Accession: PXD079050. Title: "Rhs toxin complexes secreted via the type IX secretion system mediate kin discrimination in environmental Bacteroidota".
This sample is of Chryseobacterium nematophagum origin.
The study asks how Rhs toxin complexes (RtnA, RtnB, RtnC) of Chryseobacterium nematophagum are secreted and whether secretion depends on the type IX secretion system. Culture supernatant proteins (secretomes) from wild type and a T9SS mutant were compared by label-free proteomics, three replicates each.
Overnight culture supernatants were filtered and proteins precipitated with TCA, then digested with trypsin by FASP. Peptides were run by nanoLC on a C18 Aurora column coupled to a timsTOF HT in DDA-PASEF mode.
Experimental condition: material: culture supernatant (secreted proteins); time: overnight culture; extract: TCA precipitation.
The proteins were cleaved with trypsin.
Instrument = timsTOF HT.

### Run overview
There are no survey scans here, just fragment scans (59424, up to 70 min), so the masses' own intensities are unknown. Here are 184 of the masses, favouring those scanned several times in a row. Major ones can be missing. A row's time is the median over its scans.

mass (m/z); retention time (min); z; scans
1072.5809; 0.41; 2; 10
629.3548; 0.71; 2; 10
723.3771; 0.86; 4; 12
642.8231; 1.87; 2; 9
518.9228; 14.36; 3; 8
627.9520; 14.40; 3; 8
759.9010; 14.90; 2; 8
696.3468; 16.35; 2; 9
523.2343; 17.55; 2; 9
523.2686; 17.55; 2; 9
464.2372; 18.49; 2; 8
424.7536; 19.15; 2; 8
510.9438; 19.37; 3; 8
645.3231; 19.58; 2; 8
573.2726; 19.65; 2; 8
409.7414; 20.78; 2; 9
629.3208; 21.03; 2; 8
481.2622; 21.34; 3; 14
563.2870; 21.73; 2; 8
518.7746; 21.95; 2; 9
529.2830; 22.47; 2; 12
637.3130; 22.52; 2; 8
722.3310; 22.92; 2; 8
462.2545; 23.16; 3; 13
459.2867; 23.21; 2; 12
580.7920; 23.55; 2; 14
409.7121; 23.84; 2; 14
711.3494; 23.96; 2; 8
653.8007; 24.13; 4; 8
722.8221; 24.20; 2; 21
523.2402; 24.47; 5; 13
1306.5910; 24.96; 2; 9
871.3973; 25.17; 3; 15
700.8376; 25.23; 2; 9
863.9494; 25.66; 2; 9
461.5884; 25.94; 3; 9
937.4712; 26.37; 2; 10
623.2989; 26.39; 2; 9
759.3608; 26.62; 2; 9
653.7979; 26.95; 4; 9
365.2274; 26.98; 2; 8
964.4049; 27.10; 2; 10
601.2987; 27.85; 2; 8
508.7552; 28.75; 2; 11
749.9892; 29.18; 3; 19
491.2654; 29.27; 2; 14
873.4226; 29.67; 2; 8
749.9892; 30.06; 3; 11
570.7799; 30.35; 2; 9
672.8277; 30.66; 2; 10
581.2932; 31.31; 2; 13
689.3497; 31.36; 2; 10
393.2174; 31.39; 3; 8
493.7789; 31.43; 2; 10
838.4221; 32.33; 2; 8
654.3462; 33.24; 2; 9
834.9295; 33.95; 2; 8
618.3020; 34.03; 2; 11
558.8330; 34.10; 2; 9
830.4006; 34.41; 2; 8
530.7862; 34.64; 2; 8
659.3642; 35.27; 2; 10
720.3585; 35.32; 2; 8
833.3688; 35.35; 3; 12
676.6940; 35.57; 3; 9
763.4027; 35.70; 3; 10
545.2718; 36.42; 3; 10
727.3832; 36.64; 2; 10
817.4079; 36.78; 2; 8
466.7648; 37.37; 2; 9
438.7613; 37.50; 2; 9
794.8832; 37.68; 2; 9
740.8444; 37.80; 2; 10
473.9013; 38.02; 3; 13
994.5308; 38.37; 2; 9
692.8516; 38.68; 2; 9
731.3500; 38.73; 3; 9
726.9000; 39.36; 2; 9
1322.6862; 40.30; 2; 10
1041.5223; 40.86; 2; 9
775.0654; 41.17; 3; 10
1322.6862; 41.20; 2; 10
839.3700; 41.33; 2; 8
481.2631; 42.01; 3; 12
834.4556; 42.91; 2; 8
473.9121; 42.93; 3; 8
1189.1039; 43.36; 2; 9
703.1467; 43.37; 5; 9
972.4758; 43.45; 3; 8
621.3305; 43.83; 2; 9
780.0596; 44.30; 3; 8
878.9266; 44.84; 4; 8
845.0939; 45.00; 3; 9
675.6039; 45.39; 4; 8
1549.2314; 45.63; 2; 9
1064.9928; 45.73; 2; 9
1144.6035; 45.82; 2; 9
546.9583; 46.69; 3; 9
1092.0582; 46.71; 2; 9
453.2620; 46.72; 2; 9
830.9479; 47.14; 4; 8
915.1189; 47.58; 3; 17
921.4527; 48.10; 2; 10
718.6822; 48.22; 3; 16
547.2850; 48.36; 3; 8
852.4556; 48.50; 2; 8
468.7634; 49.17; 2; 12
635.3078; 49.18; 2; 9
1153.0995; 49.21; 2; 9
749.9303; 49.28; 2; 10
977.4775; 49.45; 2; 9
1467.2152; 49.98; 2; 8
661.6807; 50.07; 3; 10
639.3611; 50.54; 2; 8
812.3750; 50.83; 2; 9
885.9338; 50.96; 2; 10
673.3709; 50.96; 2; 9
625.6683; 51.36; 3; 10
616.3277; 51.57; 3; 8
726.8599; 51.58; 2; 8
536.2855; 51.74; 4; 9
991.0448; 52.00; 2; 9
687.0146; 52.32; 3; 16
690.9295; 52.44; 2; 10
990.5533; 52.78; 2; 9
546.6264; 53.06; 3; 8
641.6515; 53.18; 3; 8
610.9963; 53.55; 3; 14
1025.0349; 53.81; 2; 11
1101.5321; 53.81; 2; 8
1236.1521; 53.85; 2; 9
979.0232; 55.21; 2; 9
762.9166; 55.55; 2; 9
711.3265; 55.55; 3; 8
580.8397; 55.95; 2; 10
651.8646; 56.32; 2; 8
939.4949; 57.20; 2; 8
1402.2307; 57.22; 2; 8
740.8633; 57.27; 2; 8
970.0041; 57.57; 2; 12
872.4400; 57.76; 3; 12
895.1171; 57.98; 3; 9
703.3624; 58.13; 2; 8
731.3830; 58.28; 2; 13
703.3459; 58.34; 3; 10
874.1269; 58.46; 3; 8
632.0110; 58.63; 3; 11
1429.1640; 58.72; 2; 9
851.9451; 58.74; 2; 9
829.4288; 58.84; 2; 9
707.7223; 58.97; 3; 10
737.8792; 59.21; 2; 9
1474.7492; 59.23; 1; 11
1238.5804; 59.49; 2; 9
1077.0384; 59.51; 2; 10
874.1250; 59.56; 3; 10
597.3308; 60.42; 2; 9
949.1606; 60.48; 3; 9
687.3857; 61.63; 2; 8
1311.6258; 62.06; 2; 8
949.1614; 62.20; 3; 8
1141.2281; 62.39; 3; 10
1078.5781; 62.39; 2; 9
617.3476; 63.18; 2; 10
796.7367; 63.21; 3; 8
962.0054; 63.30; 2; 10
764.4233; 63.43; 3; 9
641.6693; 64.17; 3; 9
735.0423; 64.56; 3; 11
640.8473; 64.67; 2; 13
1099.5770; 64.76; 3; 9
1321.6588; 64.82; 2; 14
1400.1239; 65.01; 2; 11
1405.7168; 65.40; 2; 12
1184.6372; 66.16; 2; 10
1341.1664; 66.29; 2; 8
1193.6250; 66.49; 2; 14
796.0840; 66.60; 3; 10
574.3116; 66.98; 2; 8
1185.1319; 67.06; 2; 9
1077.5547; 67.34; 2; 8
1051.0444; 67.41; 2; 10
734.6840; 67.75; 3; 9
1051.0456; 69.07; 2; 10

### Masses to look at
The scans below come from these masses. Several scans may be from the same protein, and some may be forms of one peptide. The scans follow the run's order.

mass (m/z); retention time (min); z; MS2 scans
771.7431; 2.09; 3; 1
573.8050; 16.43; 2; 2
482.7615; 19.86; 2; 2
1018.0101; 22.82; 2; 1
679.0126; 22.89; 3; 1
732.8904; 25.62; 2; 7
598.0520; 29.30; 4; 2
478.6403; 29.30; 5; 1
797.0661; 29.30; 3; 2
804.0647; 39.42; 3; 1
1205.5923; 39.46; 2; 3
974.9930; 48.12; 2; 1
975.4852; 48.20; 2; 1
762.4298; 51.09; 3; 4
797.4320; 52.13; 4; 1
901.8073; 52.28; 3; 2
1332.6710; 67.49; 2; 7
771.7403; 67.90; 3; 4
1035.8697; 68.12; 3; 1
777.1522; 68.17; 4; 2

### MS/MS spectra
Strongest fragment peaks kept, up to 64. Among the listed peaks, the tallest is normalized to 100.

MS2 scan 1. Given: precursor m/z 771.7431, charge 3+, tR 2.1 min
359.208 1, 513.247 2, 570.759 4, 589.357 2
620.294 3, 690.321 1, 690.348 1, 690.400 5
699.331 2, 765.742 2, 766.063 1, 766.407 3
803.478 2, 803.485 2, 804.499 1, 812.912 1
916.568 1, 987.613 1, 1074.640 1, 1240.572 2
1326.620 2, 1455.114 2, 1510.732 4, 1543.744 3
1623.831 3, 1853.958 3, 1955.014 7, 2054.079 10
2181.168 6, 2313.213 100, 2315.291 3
Top hit: MKVTAQNHDDVSALLTVTLEK
Confidence in the match: 0.99
Identified fragments: b3 (359.208); b9 2+ (513.247); b10 2+ (570.759); y5 (589.357); b11 2+ (620.294); b13-H2O 2+ (690.321); y6 (690.400); b13 2+ (699.331); p-H2O 3+ (765.742); p-NH3 3+ (766.063); y7 (803.485); y8 (916.568); y9 (987.613); y10 (1074.640); b12 (1326.620); b14 (1510.732); b15 (1623.831); y17 (1853.958); y18 (1955.014); y19 (2054.079); p (2313.213)

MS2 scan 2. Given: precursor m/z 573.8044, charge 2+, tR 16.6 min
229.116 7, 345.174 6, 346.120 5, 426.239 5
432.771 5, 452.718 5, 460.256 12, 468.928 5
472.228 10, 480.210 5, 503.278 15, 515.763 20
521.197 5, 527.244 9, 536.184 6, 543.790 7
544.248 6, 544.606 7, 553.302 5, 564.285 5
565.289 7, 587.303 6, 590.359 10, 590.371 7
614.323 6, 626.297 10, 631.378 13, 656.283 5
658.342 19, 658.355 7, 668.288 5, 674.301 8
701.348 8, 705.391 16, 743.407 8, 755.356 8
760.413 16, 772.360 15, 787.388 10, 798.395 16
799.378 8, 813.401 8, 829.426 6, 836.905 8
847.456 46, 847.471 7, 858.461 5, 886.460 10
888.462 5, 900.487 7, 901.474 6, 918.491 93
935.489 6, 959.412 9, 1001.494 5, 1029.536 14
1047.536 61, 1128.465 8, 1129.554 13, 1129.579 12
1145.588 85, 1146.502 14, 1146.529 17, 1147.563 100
Top hit: VEASEKEINK
Confidence in the match: 0.99
Identified fragments: b2 (229.116); y4 (503.278); y9-NH3 2+ (515.763); p-NH3 2+ (565.289); y5 (631.378); y6-NH3 (743.407); b7-H2O (755.356); y6 (760.413); y7-H2O (829.426); y7 (847.456); a8 (858.461); b8 (886.460); y8-H2O (900.487); y8-NH3 (901.474); y8 (918.491); y9-H2O (1029.536); y9 (1047.536)

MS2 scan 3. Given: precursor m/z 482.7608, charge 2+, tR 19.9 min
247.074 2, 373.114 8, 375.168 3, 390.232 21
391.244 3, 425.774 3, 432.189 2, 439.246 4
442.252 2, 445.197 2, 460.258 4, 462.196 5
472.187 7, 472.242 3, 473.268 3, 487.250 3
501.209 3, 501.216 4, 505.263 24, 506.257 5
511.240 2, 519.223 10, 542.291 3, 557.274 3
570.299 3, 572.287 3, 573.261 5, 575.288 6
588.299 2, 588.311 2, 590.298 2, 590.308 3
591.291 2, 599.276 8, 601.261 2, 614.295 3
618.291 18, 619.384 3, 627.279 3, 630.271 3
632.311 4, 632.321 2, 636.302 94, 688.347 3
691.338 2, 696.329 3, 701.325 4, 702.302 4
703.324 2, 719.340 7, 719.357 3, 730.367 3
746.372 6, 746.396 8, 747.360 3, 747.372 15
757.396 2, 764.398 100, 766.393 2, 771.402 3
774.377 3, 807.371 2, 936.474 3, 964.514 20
Top hit: SLKMDGSVK
Confidence in the match: 0.99
Identified fragments: internal MD (247.074); internal KMD (375.168); y4 (390.232); internal KMDG (432.189); y8 2+ (439.246); b4-H2O (442.252); b4 (460.258); y5-H2O (487.250); y5 (505.263); b5-H2O (557.274); b5 (575.288); b6-H2O (614.295); y6-H2O (618.291); b6 (632.311); y6 (636.302); b7-H2O (701.325); b7 (719.340); y7-H2O (746.396); y7-NH3 (747.372); y7 (764.398); p (964.514)

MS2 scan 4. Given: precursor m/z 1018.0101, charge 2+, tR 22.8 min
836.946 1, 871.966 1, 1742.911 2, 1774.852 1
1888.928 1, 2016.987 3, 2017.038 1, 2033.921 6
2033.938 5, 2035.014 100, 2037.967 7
Top hit: YEAPHYKVEASEKEINK
Confidence in the match: 0.60
Alternative assignments: none of these - 0.40
Identified fragments: y15 2+ (871.966); y15 (1742.911); b15 (1774.852); b16 (1888.928); p (2035.014)

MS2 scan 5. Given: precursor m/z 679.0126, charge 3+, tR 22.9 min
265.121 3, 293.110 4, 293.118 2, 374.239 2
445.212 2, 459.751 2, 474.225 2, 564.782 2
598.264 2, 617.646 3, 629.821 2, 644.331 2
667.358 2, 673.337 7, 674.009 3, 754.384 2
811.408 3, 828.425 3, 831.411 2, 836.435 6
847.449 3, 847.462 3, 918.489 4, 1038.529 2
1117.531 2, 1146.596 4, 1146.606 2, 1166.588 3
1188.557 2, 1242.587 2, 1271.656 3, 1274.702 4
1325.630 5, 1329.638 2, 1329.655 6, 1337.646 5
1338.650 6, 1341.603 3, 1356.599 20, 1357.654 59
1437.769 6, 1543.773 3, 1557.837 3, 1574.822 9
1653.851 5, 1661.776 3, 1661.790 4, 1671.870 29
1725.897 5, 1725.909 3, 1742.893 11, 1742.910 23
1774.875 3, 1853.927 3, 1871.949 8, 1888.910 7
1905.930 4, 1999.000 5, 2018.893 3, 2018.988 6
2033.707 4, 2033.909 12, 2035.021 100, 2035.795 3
Relative to scan 2, the neutral mass is about 888.42 Da heavier. Recurring here: scan 2's y7 and y8. Shifted by that mass: that scan's b2 to 1117.531 (b9 here), b8 to 1774.875 (b15 here).
Top hit: YEAPHYKVEASEKEINK
Confidence in the match: 0.99
Identified fragments: a2 (265.121); b2 (293.110); y3 (374.239); b7 2+ (445.212); y8 2+ (459.751); b5 (598.264); p-NH3 3+ (673.337); internal PHYKVE (754.384); y14 2+ (836.435); y7 (847.449); y8 (918.489); b9 (1117.531); y10 (1146.596); b10 (1188.557); y11 (1274.702); y12 (1437.769); y13 (1574.822); y14-H2O (1653.851); b14 (1661.776); y14 (1671.870); y15-NH3 (1725.897); y15 (1742.910); b15 (1774.875); y16-H2O (1853.927); y16 (1871.949); b16 (1888.910); p (2035.021)

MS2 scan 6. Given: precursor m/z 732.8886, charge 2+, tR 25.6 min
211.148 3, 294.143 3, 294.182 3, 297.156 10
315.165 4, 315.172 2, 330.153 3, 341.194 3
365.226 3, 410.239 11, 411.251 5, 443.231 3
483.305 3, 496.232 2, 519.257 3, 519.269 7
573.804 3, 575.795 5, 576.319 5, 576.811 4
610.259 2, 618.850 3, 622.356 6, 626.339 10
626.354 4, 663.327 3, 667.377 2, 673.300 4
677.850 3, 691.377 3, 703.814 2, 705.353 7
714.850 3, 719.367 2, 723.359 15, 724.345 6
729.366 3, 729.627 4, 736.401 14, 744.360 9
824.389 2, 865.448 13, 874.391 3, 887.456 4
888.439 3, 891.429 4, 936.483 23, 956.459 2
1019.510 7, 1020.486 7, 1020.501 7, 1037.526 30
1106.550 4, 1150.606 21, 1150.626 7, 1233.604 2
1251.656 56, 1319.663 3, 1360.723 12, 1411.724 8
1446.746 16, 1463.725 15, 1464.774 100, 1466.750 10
Top hit: NVTITAENKEAFK
Confidence in the match: 0.99
Identified fragments: y2 (294.182); b3-H2O (297.156); b3 (315.165); b4-H2O (410.239); y9 2+ (519.269); y5 (622.356); y11 2+ (626.339); y6-NH3 (719.367); b7 (729.366); y6 (736.401); y7 (865.448); y8 (936.483); y9-H2O (1019.510); y9-NH3 (1020.501); y9 (1037.526); y10 (1150.606); y11 (1251.656); p (1464.774)

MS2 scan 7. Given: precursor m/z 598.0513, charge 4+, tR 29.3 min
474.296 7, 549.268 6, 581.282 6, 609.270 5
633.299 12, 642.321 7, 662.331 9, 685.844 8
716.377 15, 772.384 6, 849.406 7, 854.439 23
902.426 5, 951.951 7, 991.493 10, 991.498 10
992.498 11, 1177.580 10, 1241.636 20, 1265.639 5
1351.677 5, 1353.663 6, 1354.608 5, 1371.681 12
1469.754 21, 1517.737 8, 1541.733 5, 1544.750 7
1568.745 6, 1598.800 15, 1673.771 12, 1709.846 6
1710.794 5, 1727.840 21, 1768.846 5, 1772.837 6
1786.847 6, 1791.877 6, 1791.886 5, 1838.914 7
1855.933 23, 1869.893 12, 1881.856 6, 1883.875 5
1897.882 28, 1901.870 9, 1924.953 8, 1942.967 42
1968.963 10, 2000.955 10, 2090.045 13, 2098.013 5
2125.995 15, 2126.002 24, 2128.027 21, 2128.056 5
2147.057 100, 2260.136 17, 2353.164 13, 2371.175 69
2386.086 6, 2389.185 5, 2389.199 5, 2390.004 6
Top hit: ELGFSKEEVEHLHHNEVEVK
Confidence in the match: 0.99
Identified fragments: y4 (474.296); y11 2+ (685.844); y7 (854.439); b8-H2O (902.426); y8 (991.498); y8 13C (992.498); y10 (1241.636); y11-NH3 (1353.663); y12 (1469.754); b13-H2O (1517.737); y13 (1598.800); y14 (1727.840); b15-H2O (1768.846); b15 (1786.847); y15-NH3 (1838.914); y15 (1855.933); b16-H2O (1897.882); y16-H2O (1924.953); y16 (1942.967); y17 (2090.045); b18-H2O (2125.995); y18 (2147.057); y19 (2260.136); p (2389.185)

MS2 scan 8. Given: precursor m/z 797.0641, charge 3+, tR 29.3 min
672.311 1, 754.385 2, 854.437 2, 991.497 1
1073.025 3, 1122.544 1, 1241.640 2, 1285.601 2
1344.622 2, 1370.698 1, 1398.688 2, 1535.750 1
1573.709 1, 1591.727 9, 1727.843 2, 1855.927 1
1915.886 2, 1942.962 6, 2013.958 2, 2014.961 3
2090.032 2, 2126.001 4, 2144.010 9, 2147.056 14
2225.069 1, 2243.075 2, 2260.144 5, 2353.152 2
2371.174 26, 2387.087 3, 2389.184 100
Same neutral mass as scan 7, in a different charge state and at about the same time. The peaks in common include that scan's y8, y10, y14, y15, y16, y17, y18 and y19.
Top hit: ELGFSKEEVEHLHHNEVEVK
Confidence in the match: 0.99
Identified fragments: y7 (854.437); y8 (991.497); y10 (1241.640); b11 (1285.601); a12 (1370.698); b12 (1398.688); b13 (1535.750); y14 (1727.843); y15 (1855.927); b16 (1915.886); y16 (1942.962); b17 (2014.961); y17 (2090.032); b18-H2O (2126.001); b18 (2144.010); y18 (2147.056); b19-H2O (2225.069); b19 (2243.075); y19 (2260.144); p (2389.184)

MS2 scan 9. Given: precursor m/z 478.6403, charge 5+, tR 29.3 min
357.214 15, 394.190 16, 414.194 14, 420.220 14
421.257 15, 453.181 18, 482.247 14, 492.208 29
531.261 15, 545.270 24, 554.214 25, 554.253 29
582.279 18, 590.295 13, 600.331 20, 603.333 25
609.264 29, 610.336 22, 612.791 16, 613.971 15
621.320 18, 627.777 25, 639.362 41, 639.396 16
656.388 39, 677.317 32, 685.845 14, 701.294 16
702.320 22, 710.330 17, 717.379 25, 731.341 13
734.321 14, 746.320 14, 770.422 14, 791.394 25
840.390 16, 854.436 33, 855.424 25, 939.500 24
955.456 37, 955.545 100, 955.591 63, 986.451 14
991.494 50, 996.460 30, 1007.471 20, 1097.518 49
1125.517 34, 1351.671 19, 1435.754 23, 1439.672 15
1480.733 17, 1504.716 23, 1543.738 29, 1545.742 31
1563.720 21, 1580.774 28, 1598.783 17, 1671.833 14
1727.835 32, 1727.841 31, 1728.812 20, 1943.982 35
The same neutral mass as scan 8, at another charge and at about the same time. The peaks in common include that scan's y7, y8 and y14.
Top hit: ELGFSKEEVEHLHHNEVEVK
Confidence in the match: 0.90
Identified fragments: y3-H2O (357.214); y5 (603.333); y10 2+ (621.320); y11 2+ (685.845); y6 (717.379); b7 (791.394); y7 (854.436); y14-H2O 2+ (855.424); y8 (991.494); y13-H2O (1580.774); y13 (1598.783); y14 (1727.835)

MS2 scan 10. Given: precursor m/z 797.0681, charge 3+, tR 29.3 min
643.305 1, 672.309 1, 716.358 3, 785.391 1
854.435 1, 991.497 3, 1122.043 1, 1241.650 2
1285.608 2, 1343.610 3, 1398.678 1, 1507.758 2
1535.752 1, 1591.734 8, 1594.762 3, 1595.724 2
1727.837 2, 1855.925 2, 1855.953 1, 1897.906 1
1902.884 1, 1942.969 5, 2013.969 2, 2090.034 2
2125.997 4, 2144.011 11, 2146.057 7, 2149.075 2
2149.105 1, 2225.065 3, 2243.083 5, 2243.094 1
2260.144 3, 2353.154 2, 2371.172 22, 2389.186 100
The same neutral mass as scan 7, in a different charge state and at about the same time. Recurring here: scan 7's y7, y8, y10, y14, y15, y16, y17 and y19.
Top hit: ELGFSKEEVEHLHHNEVEVK
Confidence in the match: 0.99
Identified fragments: b11 2+ (643.305); y18 3+ (716.358); y7 (854.435); y8 (991.497); b19 2+ (1122.043); y10 (1241.650); b11 (1285.608); a13 (1507.758); b13 (1535.752); y14 (1727.837); y15 (1855.925); y16 (1942.969); y17 (2090.034); b18-H2O (2125.997); b18 (2144.011); b19-H2O (2225.065); b19 (2243.083); y19-NH3 (2243.094); y19 (2260.144); p (2389.186)

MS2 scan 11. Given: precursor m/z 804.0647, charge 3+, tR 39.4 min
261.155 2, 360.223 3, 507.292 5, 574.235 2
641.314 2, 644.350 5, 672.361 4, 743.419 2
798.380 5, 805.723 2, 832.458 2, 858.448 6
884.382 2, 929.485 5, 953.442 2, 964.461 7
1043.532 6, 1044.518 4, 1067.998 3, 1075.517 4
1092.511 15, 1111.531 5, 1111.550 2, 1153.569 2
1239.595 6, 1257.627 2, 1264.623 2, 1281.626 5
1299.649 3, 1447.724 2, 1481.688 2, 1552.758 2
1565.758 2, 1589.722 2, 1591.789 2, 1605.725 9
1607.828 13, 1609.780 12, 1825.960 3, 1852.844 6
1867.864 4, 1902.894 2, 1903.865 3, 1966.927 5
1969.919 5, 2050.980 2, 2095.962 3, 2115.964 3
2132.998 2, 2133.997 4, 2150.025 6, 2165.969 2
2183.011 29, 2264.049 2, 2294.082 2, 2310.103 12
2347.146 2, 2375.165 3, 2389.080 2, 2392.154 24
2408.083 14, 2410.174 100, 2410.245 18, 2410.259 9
Top hit: VKSELDEYFQQNADVHFVNK
Confidence in the match: 0.99
Identified fragments: y2 (261.155); y3 (360.223); y4 (507.292); y11-H2O 2+ (641.314); y5 (644.350); b6 (672.361); y6 (743.419); p-NH3 3+ (798.380); y7 (858.448); y8 (929.485); b8 (964.461); y9 (1043.532); b18 2+ (1075.517); b9 (1111.531); y10-H2O (1153.569); b10 (1239.595); y11-H2O (1281.626); y11 (1299.649); b12 (1481.688); b13 (1552.758); y13-H2O (1591.789); y13 (1609.780); b16 (1903.865); y16 (1966.927); b17 (2050.980); y17 (2095.962); b18-NH3 (2132.998); b18-NH3 13C (2133.997); b18 (2150.025); y18-NH3 (2165.969); y18 (2183.011); b19 (2264.049); y19-NH3 (2294.082); p (2410.174)

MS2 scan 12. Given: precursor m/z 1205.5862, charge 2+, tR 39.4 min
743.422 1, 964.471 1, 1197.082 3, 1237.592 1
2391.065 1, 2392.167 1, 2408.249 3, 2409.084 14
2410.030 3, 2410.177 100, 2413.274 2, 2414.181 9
Top hit: VKSELDEYFQQNADVHFVNK
Confidence in the match: 0.60
Alternative assignments: none of these - 0.40
Identified fragments: y6 (743.422); b8 (964.471); p-NH3 2+ (1197.082); p (2410.177)

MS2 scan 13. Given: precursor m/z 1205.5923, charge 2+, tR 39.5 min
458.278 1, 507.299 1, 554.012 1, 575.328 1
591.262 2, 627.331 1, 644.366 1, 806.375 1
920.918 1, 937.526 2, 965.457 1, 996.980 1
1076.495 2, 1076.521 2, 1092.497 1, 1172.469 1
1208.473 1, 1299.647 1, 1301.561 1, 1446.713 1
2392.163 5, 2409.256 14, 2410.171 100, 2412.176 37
Top hit: VKSELDEYFQQNADVHFVNK
Confidence in the match: 0.60
Alternative assignments: none of these - 0.40
Identified fragments: y4 (507.299); y5-NH3 (627.331); y11 (1299.647); y12 (1446.713); p (2410.171)

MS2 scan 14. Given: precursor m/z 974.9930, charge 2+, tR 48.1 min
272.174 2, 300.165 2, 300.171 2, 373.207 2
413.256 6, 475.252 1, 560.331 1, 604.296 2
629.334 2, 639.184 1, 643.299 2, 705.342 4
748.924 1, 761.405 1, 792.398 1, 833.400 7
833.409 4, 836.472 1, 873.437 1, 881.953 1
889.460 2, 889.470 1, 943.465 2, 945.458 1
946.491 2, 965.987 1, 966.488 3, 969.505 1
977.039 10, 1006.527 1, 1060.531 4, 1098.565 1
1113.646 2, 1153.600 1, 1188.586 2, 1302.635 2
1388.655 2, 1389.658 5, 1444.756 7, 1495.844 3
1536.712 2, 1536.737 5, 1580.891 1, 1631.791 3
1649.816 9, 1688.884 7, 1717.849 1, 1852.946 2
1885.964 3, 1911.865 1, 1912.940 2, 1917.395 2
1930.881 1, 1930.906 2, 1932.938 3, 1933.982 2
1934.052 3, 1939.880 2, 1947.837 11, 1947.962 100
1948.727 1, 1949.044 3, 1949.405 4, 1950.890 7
Top hit: WLLFSNQNIQTEEQAK
Confidence in the match: 0.99
Identified fragments: a2 (272.174); b2 (300.171); b3 (413.256); y4 (475.252); b4 (560.331); y5 (604.296); y11-NH3 2+ (643.299); y6 (705.342); b6 (761.405); y7 (833.400); y15-NH3 2+ (873.437); y15 2+ (881.953); b7 (889.460); y8 (946.491); p-H2O 2+ (965.987); p-NH3 2+ (966.488); y9 (1060.531); b9-H2O (1098.565); y10 (1188.586); y11 (1302.635); y12 (1389.658); y13 (1536.737); y14-H2O (1631.791); y14 (1649.816)

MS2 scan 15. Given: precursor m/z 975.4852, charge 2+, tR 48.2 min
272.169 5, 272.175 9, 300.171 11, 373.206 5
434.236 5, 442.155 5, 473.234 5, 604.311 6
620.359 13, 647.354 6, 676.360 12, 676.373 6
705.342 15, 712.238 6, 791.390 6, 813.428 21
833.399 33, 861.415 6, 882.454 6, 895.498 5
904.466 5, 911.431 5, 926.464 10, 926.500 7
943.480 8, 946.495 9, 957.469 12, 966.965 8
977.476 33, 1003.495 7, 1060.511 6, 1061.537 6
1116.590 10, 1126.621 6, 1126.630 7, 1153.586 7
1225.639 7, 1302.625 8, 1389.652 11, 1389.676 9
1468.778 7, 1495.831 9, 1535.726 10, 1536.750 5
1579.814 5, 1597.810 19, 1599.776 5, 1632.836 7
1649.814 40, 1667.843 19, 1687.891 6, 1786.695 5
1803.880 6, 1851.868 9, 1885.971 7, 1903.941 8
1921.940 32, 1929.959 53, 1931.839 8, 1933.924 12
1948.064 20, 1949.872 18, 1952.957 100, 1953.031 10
Top hit: WLLFSNQNIQTEEQAK as its M+1 isotope
Confidence in the match: 0.90
Identified fragments: a2 (272.175); b2 (300.171); b5 (647.354); y6 (705.342); y7 (833.399); y8 (946.495); b8 (1003.495); y9 (1060.511); b9 (1116.590); y11 (1302.625); y12 (1389.652); y13 (1536.750); y14 (1649.814)

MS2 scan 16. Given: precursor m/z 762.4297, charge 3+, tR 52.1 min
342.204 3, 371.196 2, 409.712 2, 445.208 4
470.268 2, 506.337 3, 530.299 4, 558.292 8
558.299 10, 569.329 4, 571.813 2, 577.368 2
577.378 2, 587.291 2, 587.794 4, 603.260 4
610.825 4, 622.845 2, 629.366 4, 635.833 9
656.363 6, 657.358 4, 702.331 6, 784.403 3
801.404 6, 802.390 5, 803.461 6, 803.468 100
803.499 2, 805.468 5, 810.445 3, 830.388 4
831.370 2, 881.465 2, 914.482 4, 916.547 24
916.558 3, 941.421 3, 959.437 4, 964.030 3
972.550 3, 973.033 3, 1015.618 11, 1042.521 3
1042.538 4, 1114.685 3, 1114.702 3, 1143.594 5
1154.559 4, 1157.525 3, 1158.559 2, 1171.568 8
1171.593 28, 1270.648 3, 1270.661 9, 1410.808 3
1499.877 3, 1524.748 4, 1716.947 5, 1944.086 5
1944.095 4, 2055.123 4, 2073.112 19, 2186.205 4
Top hit: VLEQVSEKEEVVLPEAFLVK
Confidence in the match: 0.99
Identified fragments: b3 (342.204); internal LEQ (371.196); internal PEAF (445.208); b4 (470.268); y4 (506.337); internal PEAFL (558.292); b5 (569.329); y5 (577.368); b11 2+ (635.833); b6 (656.363); internal PEAFLV (657.358); y7 (803.468); b16-H2O 2+ (881.465); y8 (916.547); y17-NH3 2+ (964.030); y17 2+ (972.550); y9 (1015.618); b9 (1042.538); y10 (1114.685); a10 (1143.594); b10-NH3 (1154.559); b10 (1171.593); b11 (1270.648); y15 (1716.947); y17 (1944.086); y18-H2O (2055.123); y18 (2073.112); y19 (2186.205)

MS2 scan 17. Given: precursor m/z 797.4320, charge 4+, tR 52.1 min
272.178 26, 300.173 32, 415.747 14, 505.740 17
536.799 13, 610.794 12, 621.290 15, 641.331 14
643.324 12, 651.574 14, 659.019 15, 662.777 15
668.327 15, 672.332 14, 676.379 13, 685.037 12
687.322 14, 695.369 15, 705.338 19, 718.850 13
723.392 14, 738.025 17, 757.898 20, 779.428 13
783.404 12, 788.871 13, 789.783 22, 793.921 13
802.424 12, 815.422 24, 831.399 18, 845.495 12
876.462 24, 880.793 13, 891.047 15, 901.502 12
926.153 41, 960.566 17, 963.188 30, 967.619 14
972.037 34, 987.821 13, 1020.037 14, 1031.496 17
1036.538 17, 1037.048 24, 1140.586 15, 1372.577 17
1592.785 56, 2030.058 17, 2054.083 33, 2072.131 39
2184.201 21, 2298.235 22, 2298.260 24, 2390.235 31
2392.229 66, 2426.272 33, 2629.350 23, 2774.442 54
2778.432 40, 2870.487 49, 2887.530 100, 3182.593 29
Compared with scan 14, the neutral mass is about 1237.73 Da heavier. Shared peaks include that scan's b2. Shifted by that mass: scan 14's y8 to 2184.201 (y19 here), y9 to 2298.235 (y20 here), y10 to 2426.272 (y21 here), y13 to 2774.442 (y24 here), y14 to 2887.530 (y25 here).
Top hit: WLLFSNQNIQTEEQAKEILAAEKNQLK
Confidence in the match: 0.90
Identified fragments: a2 (272.178); b2 (300.173); y7 2+ (415.747); y23 3+ (876.462); y8 (901.502); y25 3+ (963.188); y17 2+ (972.037); y18-NH3 (2054.083); y19 (2184.201); y20 (2298.235); y21 (2426.272); y24 (2774.442); y25-NH3 (2870.487); y25 (2887.530)

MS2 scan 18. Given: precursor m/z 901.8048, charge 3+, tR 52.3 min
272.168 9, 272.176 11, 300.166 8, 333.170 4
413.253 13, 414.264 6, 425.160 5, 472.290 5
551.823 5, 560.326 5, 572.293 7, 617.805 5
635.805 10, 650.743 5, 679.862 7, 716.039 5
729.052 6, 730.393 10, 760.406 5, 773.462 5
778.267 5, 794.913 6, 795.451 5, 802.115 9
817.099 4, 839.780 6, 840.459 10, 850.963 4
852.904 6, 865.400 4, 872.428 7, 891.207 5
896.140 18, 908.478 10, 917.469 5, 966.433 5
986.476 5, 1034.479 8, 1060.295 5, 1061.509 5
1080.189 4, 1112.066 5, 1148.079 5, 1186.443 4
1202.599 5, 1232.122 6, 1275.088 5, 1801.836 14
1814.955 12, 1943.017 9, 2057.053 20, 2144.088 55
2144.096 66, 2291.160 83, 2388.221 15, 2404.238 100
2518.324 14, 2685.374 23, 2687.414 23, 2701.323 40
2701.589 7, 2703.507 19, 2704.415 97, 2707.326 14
Relative to scan 17, the neutral mass is about 483.31 Da lighter. Recurring here: that scan's b2. Moved by the same mass, divided by the ion's charge: that scan's y17 2+ to 730.393 (y13 2+ here), y20 to 1814.955 (y16 here), y24 to 2291.160 (y20 here), y25 to 2404.238 (y21 here).
Top hit: WLLFSNQNIQTEEQAKEILAAEK
Confidence in the match: 0.90
Identified fragments: a2 (272.176); b2 (300.166); b3 (413.253); b4 (560.326); y12 2+ (679.862); y13 2+ (730.393); y22 3+ (839.780); y15 2+ (850.963); b7-NH3 (872.428); p-NH3 3+ (896.140); b8-NH3 (986.476); y16 (1814.955); y17 (1943.017); y18 (2057.053); y19 (2144.088); y20 (2291.160); y21 (2404.238)

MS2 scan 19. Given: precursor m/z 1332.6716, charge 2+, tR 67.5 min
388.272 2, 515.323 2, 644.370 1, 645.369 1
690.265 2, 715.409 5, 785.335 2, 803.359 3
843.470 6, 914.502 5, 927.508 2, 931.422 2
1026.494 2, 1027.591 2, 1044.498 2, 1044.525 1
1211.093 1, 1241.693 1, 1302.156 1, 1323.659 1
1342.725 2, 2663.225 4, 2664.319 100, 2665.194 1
Top hit: LMTDNDIQLDYTDVLAQAEQLVR
Confidence in the match: 0.99
Identified fragments: y4 (515.323); y5 (644.370); b6 (690.265); y6 (715.409); b7-H2O (785.335); b7 (803.359); y7 (843.470); y8 (914.502); b8 (931.422); b9-H2O (1026.494); y9 (1027.591); b9 (1044.498); y11 (1241.693); p-H2O 2+ (1323.659); y12 (1342.725); p (2664.319)

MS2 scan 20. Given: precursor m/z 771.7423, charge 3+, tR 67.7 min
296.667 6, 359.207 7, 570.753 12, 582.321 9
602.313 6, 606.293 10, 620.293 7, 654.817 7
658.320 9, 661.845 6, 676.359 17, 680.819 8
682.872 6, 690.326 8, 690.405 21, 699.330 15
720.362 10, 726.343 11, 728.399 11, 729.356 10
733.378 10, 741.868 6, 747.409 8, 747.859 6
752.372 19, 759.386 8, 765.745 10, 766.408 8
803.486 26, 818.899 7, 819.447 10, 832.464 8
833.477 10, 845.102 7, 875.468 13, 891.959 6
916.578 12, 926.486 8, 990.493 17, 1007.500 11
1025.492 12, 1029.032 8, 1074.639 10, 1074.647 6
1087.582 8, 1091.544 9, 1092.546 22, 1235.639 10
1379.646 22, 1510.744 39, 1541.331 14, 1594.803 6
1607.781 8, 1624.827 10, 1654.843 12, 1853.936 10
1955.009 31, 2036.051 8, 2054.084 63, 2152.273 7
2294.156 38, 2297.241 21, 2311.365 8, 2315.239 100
Same precursor as scan 1, but 66 min later. The peaks in common include scan 1's b14, y6, y7, y8, y10, y17, y18 and y19.
Top hit: MKVTAQNHDDVSALLTVTLEK
Confidence in the match: 0.99
Identified fragments: b3 (359.207); b10 2+ (570.753); b11 2+ (620.293); b12-H2O 2+ (654.817); b13-H2O 2+ (690.326); y6 (690.405); b13 2+ (699.330); p-H2O 3+ (765.745); y7 (803.486); y16 2+ (891.959); y8 (916.578); b9 (1025.492); y10 (1074.639); b13-H2O (1379.646); b14 (1510.744); y15 (1654.843); y17 (1853.936); y18 (1955.009); y19-H2O (2036.051); y19 (2054.084)

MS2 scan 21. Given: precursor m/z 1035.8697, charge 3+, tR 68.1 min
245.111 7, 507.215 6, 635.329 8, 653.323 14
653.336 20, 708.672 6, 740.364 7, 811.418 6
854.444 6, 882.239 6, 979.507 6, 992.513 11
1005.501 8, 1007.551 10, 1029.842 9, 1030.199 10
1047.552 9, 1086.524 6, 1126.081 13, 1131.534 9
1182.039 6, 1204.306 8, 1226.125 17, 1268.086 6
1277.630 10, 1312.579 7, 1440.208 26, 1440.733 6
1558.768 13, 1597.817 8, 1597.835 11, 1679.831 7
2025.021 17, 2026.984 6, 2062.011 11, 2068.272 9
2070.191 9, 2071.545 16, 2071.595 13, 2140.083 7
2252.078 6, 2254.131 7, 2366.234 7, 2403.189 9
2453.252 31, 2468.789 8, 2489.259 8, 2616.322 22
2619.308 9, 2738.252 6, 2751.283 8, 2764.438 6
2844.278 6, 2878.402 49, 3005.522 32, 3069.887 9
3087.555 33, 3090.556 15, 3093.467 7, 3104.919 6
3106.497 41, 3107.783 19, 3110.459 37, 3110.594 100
Top hit: VKDFYSLNLAELDQSLFDKVYGEGNIK
Confidence in the match: 0.90
Identified fragments: y11 2+ (635.329); b5 (653.323); b6 (740.364); b17 2+ (992.513); y9 (1007.551); p-H2O 3+ (1029.842); p-NH3 3+ (1030.199); y14 (1597.817); y21 (2366.234); y22 (2453.252); b21 (2489.259); y23 (2616.322); y25 (2878.402)

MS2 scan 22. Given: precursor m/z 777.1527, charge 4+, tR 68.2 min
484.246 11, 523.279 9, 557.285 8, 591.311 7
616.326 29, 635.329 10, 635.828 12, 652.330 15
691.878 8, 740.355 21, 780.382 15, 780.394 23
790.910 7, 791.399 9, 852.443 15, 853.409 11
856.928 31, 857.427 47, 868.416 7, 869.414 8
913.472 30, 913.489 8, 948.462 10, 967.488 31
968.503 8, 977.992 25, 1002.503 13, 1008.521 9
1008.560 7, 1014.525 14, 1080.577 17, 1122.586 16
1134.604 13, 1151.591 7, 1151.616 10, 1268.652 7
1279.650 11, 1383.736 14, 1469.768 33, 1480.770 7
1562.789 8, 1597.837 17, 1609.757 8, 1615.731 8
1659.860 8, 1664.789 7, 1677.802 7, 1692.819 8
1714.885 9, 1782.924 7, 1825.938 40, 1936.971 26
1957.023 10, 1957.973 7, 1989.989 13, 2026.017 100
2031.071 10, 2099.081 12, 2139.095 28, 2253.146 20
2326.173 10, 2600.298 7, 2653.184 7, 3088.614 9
Same neutral mass as scan 21, in a different charge state and at about the same time. Shared peaks include that scan's b6, y11 2+ and y14.
Top hit: VKDFYSLNLAELDQSLFDKVYGEGNIK
Confidence in the match: 0.99
Identified fragments: b8 2+ (484.246); y11 2+ (635.329); y11 2+ 13C (635.828); y17 3+ (652.330); y12 2+ (691.878); b6 (740.355); y7 (780.394); y14-NH3 2+ (790.910); y15 2+ (856.928); y15 2+ 13C (857.427); y16 2+ (913.472); b8 (967.488); y17 2+ (977.992); b9 (1080.577); y10 (1122.586); b10-NH3 (1134.604); b10 (1151.616); y13 (1469.768); y14 (1597.837); y16 (1825.938); y17-H2O (1936.971); y18 (2026.017); y19 (2139.095); y20 (2253.146); b20 (2326.173)

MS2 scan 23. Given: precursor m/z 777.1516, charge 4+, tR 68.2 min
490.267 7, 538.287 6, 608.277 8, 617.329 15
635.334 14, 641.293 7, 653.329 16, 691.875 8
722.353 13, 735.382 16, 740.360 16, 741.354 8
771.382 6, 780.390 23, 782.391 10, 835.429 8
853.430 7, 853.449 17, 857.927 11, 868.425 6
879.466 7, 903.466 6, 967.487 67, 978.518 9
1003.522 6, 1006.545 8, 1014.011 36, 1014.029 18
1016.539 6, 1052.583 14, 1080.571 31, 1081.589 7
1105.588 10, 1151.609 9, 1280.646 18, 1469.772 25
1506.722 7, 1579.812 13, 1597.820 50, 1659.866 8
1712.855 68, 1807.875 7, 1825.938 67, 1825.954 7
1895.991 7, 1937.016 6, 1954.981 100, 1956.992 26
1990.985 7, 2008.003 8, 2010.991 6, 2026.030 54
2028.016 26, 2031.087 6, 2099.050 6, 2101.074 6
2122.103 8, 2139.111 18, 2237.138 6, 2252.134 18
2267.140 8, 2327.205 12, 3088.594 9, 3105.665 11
The same precursor as scan 22 and at about the same time. Recurring here: scan 22's y7, y11 2+, y12 2+, y13, y14, y16, y18 and y19.
Top hit: VKDFYSLNLAELDQSLFDKVYGEGNIK
Confidence in the match: 0.99
Identified fragments: b4 (490.267); y6 (617.329); y11 2+ (635.334); b5 (653.329); y12 2+ (691.875); b6-H2O (722.353); y13 2+ (735.382); b6 (740.360); y7 (780.390); b7-H2O (835.429); b15-H2O 2+ (853.430); b7 (853.449); y8 (879.466); b8 (967.487); a9 (1052.583); b9 (1080.571); b10 (1151.609); b11 (1280.646); y13 (1469.772); y14-H2O (1579.812); y14 (1597.820); y15 (1712.855); y16 (1825.938); y17 (1954.981); y18-H2O (2008.003); y18 (2026.030); b18 (2099.050); y19-NH3 (2122.103); y19 (2139.111)

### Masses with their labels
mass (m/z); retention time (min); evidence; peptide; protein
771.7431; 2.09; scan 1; MKVTAQNHDDVSALLTVTLEK; Trigger factor (A0A3M7LB21)
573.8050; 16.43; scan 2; VEASEKEINK; Trigger factor (A0A3M7LB21)
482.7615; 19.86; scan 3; SLKMDGSVK; Trigger factor (A0A3M7LB21)
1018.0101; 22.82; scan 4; YEAPHYKVEASEKEINK (uncertain); Trigger factor (A0A3M7LB21), if the peptide is right
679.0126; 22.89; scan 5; YEAPHYKVEASEKEINK; Trigger factor (A0A3M7LB21)
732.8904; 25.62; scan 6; NVTITAENKEAFK; Trigger factor (A0A3M7LB21)
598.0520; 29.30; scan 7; ELGFSKEEVEHLHHNEVEVK; Trigger factor (A0A3M7LB21)
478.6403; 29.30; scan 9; ELGFSKEEVEHLHHNEVEVK; Trigger factor (A0A3M7LB21)
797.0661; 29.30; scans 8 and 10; ELGFSKEEVEHLHHNEVEVK; Trigger factor (A0A3M7LB21)
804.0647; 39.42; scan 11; VKSELDEYFQQNADVHFVNK; Trigger factor (A0A3M7LB21)
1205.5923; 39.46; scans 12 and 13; VKSELDEYFQQNADVHFVNK (uncertain); Trigger factor (A0A3M7LB21), if the peptide is right
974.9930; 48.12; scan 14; WLLFSNQNIQTEEQAK; Trigger factor (A0A3M7LB21)
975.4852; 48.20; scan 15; WLLFSNQNIQTEEQAK as its M+1 isotope; Trigger factor (A0A3M7LB21)
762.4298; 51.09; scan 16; VLEQVSEKEEVVLPEAFLVK; Trigger factor (A0A3M7LB21)
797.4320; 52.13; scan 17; WLLFSNQNIQTEEQAKEILAAEKNQLK; Trigger factor (A0A3M7LB21)
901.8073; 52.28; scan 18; WLLFSNQNIQTEEQAKEILAAEK; Trigger factor (A0A3M7LB21)
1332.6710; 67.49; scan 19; LMTDNDIQLDYTDVLAQAEQLVR; Trigger factor (A0A3M7LB21)
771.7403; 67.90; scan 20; MKVTAQNHDDVSALLTVTLEK; Trigger factor (A0A3M7LB21)
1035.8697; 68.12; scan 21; VKDFYSLNLAELDQSLFDKVYGEGNIK; Trigger factor (A0A3M7LB21)
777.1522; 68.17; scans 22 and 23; VKDFYSLNLAELDQSLFDKVYGEGNIK; Trigger factor (A0A3M7LB21)

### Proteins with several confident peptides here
- Scans 1, 2, 3, 5, 6, 7, 8, 9, 10, 11, 14, 15, 16, 17, 18, 19, 20, 21, 22 and 23: 13 peptides of Trigger factor (D1631_06480, A0A3M7LB21). These scans cover residues 1-21, 124-140, 186-198, 202-210, 225-271, 280-346 and 354-376 of its 444 residues. Scans 4, 12 and 13 may belong here too.